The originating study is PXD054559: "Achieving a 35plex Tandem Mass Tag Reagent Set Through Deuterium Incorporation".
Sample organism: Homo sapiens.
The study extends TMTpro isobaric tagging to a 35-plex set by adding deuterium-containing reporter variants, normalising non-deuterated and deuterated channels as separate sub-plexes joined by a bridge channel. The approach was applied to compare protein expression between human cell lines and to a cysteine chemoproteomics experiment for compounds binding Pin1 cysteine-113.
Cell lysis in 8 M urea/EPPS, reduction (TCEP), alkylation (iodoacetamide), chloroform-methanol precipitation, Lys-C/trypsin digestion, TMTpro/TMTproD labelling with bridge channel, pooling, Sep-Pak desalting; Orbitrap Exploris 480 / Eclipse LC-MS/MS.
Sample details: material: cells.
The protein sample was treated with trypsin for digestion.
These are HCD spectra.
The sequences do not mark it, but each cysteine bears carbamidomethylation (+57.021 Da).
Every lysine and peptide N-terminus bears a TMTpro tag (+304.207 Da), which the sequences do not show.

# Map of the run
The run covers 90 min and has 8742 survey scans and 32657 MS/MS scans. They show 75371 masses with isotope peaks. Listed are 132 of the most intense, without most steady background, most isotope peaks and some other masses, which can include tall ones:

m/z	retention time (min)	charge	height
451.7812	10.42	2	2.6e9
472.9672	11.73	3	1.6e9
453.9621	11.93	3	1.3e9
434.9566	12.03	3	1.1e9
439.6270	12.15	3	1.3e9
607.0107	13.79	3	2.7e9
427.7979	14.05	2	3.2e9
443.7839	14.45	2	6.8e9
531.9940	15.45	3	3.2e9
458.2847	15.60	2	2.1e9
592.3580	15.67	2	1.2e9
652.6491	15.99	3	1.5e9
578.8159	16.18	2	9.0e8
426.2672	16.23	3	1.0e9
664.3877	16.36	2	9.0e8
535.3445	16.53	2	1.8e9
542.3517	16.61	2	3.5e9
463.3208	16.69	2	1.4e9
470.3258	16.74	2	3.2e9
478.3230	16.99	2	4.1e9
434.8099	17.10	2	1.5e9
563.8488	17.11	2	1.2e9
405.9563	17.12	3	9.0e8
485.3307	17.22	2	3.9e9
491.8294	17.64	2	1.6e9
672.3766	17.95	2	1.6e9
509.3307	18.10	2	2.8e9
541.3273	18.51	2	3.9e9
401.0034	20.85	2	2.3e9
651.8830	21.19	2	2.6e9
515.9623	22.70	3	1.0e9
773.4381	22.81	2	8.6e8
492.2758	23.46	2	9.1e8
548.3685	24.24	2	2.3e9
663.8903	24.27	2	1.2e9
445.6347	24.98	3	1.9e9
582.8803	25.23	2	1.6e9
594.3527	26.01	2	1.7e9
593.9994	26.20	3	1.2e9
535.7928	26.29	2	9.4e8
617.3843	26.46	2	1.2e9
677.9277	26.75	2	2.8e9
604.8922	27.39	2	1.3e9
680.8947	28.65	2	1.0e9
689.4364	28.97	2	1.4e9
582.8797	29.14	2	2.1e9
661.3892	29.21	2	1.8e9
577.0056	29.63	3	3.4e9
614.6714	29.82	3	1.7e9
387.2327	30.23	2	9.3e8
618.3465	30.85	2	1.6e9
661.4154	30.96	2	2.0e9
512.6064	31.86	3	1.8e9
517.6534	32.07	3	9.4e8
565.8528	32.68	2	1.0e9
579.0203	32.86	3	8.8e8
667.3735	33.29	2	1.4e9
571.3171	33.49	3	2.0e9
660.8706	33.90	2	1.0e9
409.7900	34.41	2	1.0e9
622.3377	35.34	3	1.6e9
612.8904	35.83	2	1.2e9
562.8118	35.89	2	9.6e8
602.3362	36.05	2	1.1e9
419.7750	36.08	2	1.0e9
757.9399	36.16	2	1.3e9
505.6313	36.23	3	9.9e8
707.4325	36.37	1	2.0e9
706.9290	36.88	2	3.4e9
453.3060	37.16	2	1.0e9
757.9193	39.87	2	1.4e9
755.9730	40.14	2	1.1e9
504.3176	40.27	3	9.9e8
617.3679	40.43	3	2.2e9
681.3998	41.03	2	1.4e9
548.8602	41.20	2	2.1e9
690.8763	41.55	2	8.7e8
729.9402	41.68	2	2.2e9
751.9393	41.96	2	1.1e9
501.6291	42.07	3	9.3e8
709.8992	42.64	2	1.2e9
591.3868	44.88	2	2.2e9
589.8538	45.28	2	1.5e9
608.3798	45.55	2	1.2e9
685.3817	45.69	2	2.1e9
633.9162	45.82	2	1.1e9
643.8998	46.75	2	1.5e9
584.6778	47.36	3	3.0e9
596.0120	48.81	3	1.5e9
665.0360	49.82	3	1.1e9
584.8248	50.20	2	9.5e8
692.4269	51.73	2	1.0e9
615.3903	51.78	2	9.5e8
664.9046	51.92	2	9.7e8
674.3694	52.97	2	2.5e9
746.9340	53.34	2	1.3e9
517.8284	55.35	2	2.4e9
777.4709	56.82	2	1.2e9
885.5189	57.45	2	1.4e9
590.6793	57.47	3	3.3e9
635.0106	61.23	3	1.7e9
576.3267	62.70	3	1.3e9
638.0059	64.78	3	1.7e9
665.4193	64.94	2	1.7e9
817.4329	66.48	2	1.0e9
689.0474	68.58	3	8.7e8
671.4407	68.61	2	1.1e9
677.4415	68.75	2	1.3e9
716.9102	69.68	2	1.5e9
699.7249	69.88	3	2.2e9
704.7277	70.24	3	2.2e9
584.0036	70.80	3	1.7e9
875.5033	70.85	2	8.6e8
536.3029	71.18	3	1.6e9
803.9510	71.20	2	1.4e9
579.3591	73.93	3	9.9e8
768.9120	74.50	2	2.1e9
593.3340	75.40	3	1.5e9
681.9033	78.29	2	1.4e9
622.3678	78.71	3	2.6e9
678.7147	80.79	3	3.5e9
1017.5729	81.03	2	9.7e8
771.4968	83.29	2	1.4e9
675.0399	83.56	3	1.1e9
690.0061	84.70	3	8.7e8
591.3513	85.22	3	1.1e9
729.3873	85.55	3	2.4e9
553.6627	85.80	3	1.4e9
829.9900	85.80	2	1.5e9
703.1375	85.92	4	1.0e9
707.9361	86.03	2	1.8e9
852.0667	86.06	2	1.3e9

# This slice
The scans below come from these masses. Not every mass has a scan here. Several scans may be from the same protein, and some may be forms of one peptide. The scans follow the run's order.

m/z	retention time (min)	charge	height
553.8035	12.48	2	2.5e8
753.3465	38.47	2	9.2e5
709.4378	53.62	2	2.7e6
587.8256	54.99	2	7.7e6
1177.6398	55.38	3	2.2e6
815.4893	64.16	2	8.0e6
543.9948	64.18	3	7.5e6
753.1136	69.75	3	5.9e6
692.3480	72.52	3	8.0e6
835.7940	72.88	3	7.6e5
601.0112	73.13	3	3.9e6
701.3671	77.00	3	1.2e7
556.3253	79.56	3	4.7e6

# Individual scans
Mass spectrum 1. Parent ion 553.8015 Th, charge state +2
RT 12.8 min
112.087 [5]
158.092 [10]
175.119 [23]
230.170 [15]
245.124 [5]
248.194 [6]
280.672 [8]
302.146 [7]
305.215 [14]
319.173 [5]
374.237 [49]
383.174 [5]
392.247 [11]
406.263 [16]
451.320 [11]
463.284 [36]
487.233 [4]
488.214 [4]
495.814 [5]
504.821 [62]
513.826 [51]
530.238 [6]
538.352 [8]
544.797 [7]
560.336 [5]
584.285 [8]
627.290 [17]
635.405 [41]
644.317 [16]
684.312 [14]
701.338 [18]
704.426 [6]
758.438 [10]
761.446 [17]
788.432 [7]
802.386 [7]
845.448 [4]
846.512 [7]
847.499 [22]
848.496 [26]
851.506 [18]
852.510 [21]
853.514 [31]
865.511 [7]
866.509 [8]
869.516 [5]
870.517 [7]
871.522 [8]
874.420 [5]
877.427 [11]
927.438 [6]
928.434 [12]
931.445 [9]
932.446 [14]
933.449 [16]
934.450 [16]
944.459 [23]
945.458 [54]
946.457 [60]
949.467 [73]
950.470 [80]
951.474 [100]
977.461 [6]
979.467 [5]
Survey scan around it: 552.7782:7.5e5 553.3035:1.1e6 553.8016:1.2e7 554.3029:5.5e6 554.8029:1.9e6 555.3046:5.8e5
Best candidate: TGPPMGSR
Reliability: high
Source protein: Eukaryotic translation initiation factor 4H (EIF4H, Q15056)
Assignments: 175.119 is y1, 319.173 is y3, 644.317 is y6, 701.338 is y7, 406.263 is b1, 463.284 is b2, 560.336 is b3, 788.432 is b5, 845.448 is b6, 158.092 is y1-17, 245.124 is y2-17, 302.146 is y3-17, 530.238 is y5-17, 627.290 is y6-17, 684.312 is y7-17, 544.797 is precursor-18(2+), 112.087 is imm R-17, 305.215 is intact tag

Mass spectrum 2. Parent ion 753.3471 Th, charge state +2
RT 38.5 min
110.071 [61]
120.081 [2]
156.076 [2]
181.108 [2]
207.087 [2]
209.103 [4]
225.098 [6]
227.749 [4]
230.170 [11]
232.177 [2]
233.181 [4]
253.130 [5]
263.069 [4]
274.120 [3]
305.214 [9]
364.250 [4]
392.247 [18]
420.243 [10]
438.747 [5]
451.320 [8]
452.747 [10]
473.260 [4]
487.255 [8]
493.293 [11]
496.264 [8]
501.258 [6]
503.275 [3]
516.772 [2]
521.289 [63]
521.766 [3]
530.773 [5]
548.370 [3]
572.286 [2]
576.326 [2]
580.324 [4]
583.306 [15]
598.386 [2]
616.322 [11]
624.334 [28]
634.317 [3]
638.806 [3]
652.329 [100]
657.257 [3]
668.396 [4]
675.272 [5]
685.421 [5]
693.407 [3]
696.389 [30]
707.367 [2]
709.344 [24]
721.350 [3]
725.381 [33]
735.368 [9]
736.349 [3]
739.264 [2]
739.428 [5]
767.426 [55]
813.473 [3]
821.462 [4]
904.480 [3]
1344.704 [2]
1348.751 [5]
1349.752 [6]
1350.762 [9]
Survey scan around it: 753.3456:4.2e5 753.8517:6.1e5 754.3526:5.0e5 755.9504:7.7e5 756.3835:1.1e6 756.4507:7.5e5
Best candidate: DYLAHSSM[+15.9949]DF
Reliability: high
Source protein: Probable ATP-dependent RNA helicase DDX41 (DDX41, Q9UJV9)
Assignments: 739.264 is y6, 420.243 is b1, 583.306 is b2, 696.389 is b3, 767.426 is b4, 904.480 is b5, 452.747 is b5(2+), 496.264 is b6(2+), 675.272 is y6-64, 487.255 is b6-18(2+), 530.773 is b7-18(2+), 392.247 is a1, 668.396 is a3, 739.428 is a4, 721.350 is precursor-64(2+), 110.071 is imm H, 120.081 is imm F, 305.214 is intact tag

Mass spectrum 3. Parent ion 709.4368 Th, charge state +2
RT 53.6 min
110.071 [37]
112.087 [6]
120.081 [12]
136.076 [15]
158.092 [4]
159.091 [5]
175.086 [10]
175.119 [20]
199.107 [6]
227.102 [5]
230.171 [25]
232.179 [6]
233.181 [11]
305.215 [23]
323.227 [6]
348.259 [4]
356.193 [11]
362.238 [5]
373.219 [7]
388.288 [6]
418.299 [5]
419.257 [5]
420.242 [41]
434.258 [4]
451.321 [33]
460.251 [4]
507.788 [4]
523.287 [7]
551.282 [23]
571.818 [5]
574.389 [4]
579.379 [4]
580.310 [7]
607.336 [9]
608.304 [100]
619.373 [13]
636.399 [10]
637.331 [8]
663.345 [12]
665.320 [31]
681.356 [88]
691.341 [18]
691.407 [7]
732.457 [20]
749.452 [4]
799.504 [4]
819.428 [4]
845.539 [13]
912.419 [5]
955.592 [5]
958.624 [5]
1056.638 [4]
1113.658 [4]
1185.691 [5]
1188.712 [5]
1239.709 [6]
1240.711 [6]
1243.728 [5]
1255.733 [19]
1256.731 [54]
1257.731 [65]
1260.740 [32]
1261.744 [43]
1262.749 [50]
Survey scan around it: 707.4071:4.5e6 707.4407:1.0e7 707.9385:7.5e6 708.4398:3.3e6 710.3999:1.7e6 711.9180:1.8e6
Best candidate: GTGVLILSPTR
Reliability: fairly high
Source protein: ATP-dependent RNA helicase DDX18 (DDX18, Q9NVP1)
Assignments: 175.119 is y1, 373.219 is y3, 460.251 is y4, 799.504 is y7, 955.592 is y9, 1056.638 is y10, 362.238 is b1, 619.373 is b4, 732.457 is b5, 845.539 is b6, 958.624 is b7, 158.092 is y1-17, 356.193 is y3-17, 112.087 is imm R-17, 305.215 is intact tag

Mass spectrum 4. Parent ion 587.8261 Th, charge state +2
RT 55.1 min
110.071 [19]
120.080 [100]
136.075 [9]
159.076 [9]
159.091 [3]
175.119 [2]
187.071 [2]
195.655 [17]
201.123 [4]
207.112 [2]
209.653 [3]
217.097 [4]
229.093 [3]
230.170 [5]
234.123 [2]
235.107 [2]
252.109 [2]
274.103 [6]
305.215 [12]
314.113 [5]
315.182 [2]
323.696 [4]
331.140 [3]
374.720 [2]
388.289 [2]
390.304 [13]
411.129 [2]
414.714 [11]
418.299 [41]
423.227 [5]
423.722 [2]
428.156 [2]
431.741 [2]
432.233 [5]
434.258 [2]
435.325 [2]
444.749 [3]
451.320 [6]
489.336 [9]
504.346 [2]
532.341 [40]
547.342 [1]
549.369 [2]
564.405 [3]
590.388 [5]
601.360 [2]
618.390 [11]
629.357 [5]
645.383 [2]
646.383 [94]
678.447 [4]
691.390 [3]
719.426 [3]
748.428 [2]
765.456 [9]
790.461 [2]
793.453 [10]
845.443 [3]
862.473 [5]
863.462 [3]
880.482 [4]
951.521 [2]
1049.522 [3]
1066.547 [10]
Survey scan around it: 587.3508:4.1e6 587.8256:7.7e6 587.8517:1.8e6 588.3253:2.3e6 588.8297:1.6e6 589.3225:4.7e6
Best candidate: none found

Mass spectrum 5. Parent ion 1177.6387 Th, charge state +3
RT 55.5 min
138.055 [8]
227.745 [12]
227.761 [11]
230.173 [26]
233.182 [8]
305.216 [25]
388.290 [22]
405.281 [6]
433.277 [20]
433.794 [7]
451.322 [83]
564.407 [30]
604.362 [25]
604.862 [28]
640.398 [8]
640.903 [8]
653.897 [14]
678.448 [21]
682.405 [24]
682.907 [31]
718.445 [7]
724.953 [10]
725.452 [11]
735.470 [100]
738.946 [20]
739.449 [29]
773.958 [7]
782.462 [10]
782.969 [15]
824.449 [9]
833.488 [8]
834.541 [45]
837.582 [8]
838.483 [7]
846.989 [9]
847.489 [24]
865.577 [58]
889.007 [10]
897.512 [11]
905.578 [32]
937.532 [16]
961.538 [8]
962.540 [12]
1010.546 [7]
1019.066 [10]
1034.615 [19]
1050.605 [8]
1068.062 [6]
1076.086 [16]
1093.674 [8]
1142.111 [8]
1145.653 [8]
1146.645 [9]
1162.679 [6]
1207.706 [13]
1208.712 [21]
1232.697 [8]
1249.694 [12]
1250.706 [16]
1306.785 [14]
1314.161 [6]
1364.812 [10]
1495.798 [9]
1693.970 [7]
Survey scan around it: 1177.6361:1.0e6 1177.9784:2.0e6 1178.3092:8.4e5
Best candidate: QKPMNVGLSETQNGGMSQEAVGNIK selected as M+1
Reliability: low
Lower-ranked matches: QKPMNVGLSETQN[+0.9840]GGMSQEAVGNIK [very low]
The 1 Da shift has two readings: isotope or deamidation.
Source protein: ATP-dependent RNA helicase DDX18 (DDX18, Q9NVP1)
Assignments (first sequence): 451.322 is y1, 564.407 is y2, 678.448 is y3, 735.470 is y4, 834.541 is y5, 905.578 is y6, 1034.615 is y7, 1162.679 is y8, 433.277 is b1, 865.577 is b2, 1093.674 is b4, 1207.706 is b5, 604.362 is b5(2+), 1306.785 is b6, 653.897 is b6(2+), 682.405 is b7(2+), 738.946 is b8(2+), 782.462 is b9(2+), 846.989 is b10(2+), 897.512 is b11(2+), 961.538 is b12(2+), 718.445 is y4-17, 1145.653 is y8-17, 1232.697 is y9-17, 773.958 is b9-17(2+), 838.483 is b10-17(2+), 889.007 is b11-17(2+), 405.281 is a1, 837.582 is a2, 305.216 is intact tag, 604.862 is b5(2+) M+1, 682.907 is b7(2+) M+1, 739.449 is b8(2+) M+1, 782.969 is b9(2+) M+1, 847.489 is b10(2+) M+1, 1208.712 is b5 M+1

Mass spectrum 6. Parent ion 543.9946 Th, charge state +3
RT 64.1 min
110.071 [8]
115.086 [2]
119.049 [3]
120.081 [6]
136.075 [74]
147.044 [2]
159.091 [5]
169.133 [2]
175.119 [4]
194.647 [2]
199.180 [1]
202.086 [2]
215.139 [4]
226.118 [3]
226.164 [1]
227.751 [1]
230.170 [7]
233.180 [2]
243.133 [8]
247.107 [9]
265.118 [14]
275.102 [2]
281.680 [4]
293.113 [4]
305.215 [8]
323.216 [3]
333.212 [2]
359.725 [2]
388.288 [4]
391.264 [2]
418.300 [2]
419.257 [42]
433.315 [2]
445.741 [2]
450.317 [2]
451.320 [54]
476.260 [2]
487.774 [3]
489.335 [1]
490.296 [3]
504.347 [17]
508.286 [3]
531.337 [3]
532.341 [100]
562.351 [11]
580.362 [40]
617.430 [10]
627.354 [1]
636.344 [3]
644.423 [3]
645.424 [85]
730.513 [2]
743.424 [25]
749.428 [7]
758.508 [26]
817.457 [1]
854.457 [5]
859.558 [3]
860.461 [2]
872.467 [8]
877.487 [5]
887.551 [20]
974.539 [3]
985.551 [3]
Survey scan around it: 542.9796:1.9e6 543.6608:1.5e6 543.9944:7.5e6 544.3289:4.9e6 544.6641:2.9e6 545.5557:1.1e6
Best candidate: NLLLEYEK
Reliability: high
Source protein: GRIP and coiled-coil domain-containing protein 2 (GCC2, Q8IWJ2)
Assignments: 451.320 is y1, 226.164 is y1(2+), 580.362 is y2, 743.424 is y3, 872.467 is y4, 985.551 is y5, 419.257 is b1, 532.341 is b2, 645.424 is b3, 758.508 is b4, 887.551 is b5, 562.351 is y2-18, 281.680 is y2-18(2+), 854.457 is y4-18, 391.264 is a1, 504.347 is a2, 617.430 is a3, 730.513 is a4, 859.558 is a5, 215.139 is int(LE-28), 243.133 is int(LE), 265.118 is int(EY-28), 275.102 is int(EY-18), 293.113 is int(EY), 136.075 is imm Y, 305.215 is intact tag

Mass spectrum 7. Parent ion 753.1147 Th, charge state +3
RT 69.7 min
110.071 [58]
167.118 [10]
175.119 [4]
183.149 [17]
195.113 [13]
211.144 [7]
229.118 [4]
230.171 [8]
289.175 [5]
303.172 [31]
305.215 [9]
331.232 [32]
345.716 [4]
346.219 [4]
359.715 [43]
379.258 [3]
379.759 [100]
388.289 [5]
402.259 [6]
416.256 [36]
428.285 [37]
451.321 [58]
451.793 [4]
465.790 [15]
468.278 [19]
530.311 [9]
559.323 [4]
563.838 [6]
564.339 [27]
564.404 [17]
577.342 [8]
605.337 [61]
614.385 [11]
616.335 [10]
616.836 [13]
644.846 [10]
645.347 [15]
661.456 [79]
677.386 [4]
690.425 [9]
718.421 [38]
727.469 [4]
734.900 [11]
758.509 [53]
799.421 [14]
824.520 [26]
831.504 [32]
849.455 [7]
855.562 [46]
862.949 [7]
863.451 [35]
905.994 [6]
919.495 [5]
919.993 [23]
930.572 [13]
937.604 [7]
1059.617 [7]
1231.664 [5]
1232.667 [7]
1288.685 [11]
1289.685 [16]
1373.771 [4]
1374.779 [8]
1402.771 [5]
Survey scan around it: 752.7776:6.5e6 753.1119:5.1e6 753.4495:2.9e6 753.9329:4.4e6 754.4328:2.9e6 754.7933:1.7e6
Best candidate: YHILVEGDGIPPPIK selected as M+1
Reliability: high
Source protein: Probable ATP-dependent RNA helicase DDX41 (DDX41, Q9UJV9)
Assignments: 451.321 is y1, 564.404 is y2, 661.456 is y3, 331.232 is y3(2+), 758.509 is y4, 379.759 is y4(2+), 855.562 is y5, 428.285 is y5(2+), 468.278 is b1, 605.337 is b2, 303.172 is b2(2+), 718.421 is b3, 359.715 is b3(2+), 831.504 is b4, 416.256 is b4(2+), 930.572 is b5, 465.790 is b5(2+), 1059.617 is b6, 530.311 is b6(2+), 1231.664 is b8, 616.335 is b8(2+), 1288.685 is b9, 644.846 is b9(2+), 577.342 is a2, 690.425 is a3, 167.118 is int(PP-28), 183.149 is int(IP-28), 195.113 is int(PP), 211.144 is int(IP), 229.118 is int(VE), 110.071 is imm H, 305.215 is intact tag, 616.836 is b8(2+) M+1, 645.347 is b9(2+) M+1, 1232.667 is b8 M+1, 1289.685 is b9 M+1

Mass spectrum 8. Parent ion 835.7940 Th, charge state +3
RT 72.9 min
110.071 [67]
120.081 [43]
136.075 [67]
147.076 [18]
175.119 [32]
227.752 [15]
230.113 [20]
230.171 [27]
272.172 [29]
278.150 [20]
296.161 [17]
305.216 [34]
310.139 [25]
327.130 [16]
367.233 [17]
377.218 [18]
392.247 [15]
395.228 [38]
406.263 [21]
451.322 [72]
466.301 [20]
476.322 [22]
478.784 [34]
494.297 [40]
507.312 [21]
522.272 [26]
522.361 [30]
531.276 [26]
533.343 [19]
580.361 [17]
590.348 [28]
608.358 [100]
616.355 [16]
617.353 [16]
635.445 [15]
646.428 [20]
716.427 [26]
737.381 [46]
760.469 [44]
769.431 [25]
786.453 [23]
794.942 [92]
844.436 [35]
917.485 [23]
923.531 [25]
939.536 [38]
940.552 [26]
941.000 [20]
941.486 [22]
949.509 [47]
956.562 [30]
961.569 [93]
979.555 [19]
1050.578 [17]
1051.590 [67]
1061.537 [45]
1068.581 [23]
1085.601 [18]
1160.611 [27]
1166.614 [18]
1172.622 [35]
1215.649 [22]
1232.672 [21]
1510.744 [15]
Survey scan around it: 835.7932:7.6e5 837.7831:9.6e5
Best candidate: TTTPPDSGVLFEGLGISTRPR
Reliability: high
Source protein: E3 ubiquitin-protein ligase Topors (TOPORS, Q9NS56)
Assignments: 175.119 is y1, 272.172 is y2, 616.355 is y5, 786.453 is y7, 956.562 is y9, 478.784 is y9(2+), 1085.601 is y10, 1232.672 is y11, 794.942 is y15(2+), 949.509 is y18(2+), 406.263 is b1, 507.312 is b2, 608.358 is b3, 917.485 is b6, 1061.537 is b8, 1160.611 is b9, 769.431 is y7-17, 939.536 is y9-17, 1068.581 is y10-17, 1215.649 is y11-17, 941.000 is y18-17(2+), 590.348 is b3-18, 580.361 is a3, 278.150 is int(TPP-18), 296.161 is int(TPP), 310.139 is int(PPD), 120.081 is imm F, 305.216 is intact tag

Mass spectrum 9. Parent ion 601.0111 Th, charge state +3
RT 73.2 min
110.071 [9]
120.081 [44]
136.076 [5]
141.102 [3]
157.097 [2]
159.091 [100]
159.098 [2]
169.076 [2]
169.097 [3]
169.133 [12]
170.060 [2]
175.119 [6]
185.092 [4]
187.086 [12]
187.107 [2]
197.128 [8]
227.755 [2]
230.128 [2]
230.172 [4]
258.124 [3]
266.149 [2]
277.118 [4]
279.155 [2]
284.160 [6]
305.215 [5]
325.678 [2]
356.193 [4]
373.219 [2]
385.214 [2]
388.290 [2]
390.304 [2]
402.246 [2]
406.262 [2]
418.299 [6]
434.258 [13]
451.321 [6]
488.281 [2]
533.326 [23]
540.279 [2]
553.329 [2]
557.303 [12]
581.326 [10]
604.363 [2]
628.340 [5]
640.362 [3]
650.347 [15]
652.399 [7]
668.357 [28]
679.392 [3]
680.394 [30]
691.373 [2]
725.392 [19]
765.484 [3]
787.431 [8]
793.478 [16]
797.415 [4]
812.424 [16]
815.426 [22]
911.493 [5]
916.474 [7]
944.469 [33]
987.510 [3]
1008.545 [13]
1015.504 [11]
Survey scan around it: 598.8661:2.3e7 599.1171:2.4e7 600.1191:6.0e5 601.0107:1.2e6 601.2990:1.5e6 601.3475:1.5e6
Best candidate: IDFIPVSPAPSPTR
Reliability: high
Source protein: PPP2R1A-PPP2R2A-interacting phosphatase regulator 1 (PABIR1, Q96E09)
Assignments: 175.119 is y1, 373.219 is y3, 557.303 is y5, 279.155 is y5(2+), 628.340 is y6, 725.392 is y7, 812.424 is y8, 911.493 is y9, 1008.545 is y10, 418.299 is b1, 533.326 is b2, 680.394 is b3, 793.478 is b4, 356.193 is y3-17, 540.279 is y5-17, 390.304 is a1, 652.399 is a3, 765.484 is a4, 266.149 is int(PAP), 284.160 is int(PVS), 120.081 is imm F, 305.215 is intact tag

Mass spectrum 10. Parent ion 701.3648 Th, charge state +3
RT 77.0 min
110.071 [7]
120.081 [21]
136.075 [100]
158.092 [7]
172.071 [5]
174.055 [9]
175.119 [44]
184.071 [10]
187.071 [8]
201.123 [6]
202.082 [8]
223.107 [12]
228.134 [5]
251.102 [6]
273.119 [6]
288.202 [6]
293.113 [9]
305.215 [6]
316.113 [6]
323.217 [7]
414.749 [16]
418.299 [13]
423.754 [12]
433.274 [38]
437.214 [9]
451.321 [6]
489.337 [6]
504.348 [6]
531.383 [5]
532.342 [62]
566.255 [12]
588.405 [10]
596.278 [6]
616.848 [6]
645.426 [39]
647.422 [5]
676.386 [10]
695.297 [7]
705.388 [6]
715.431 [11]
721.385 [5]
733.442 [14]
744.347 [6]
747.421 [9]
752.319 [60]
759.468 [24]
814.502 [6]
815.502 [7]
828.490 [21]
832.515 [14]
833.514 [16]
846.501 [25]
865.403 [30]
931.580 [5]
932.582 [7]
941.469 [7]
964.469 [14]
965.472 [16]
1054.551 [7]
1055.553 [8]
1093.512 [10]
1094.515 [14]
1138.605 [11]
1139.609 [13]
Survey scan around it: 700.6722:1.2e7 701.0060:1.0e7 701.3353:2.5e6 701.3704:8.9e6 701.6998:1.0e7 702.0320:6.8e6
Best candidate: QVLNSYEVLGEEFDR
Reliability: high
Source protein: HAUS augmin-like complex subunit 4 (HAUS4, Q9H6D7)
Assignments: 175.119 is y1, 437.214 is y3, 566.255 is y4, 695.297 is y5, 752.319 is y6, 865.403 is y7, 964.469 is y8, 1093.512 is y9, 433.274 is b1, 532.342 is b2, 645.426 is b3, 759.468 is b4, 846.501 is b5, 1138.605 is b7, 158.092 is y1-17, 273.119 is y2-17, 828.490 is b5-18, 504.348 is a2, 184.071 is int(NS-18), 187.071 is int(GE), 202.082 is int(NS), 223.107 is int(SY-28), 228.134 is int(LN), 251.102 is int(SY), 293.113 is int(YE), 316.113 is int(GEE), 120.081 is imm F, 136.075 is imm Y, 305.215 is intact tag, 965.472 is y8 M+1, 1139.609 is b7 M+1

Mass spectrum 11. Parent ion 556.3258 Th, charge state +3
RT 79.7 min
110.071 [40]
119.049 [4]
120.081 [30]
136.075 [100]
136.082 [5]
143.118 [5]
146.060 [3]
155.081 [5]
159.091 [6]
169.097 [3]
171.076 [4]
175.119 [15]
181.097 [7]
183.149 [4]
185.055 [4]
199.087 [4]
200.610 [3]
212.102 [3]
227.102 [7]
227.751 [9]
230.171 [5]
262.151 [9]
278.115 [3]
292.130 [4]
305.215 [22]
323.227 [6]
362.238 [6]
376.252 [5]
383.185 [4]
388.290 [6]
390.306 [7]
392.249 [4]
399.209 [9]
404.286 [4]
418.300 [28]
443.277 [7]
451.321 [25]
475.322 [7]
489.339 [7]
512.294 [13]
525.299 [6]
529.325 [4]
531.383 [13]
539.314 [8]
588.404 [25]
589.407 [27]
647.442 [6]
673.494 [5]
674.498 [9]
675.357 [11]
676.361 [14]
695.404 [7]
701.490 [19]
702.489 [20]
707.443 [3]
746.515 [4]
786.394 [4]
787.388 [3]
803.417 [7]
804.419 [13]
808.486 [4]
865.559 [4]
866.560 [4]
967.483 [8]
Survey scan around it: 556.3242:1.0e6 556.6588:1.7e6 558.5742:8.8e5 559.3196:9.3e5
Best candidate: LLGLYQYLHSR
Reliability: high
Source protein: Vacuolar fusion protein MON1 homolog A (MON1A, Q86VX9)
Assignments: 175.119 is y1, 262.151 is y2, 399.209 is y3, 512.294 is y4, 675.357 is y5, 803.417 is y6, 418.300 is b1, 531.383 is b2, 588.404 is b3, 701.490 is b4, 786.394 is y6-17, 390.306 is a1, 673.494 is a4, 292.130 is int(YQ), 110.071 is imm H, 136.075 is imm Y, 305.215 is intact tag

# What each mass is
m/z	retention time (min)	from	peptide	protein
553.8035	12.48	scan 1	TGPPMGSR	EIF4H
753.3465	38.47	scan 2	DYLAHSSM[+15.9949]DF	DDX41
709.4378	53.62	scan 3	GTGVLILSPTR	DDX18
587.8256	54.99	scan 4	unknown	-
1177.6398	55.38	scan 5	QKPMNVGLSETQNGGMSQEAVGNIK selected as M+1 (uncertain)	DDX18
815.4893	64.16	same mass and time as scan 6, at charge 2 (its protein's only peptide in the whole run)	NLLLEYEK	GCC2 (rests on one peptide)
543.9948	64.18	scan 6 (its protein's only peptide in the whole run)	NLLLEYEK	GCC2 (rests on one peptide)
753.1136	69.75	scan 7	YHILVEGDGIPPPIK selected as M+1	DDX41
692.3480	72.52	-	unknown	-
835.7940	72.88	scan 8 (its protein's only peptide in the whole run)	TTTPPDSGVLFEGLGISTRPR	TOPORS (rests on one peptide)
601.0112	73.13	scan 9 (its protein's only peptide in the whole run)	IDFIPVSPAPSPTR	PABIR1 (rests on one peptide)
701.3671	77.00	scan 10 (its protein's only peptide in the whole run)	QVLNSYEVLGEEFDR	HAUS4 (rests on one peptide)
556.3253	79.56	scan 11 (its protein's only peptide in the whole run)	LLGLYQYLHSR	MON1A (rests on one peptide)

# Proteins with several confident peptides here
- Scans 2 and 7: 2 peptides of Probable ATP-dependent RNA helicase DDX41 (DDX41, Q9UJV9). These scans cover residues 167-181 and 613-622 of its 622 residues.
- Scans 3 and 5: 2 peptides of ATP-dependent RNA helicase DDX18 (DDX18, Q9NVP1). These scans cover residues 58-82 and 251-261 of its 670 residues.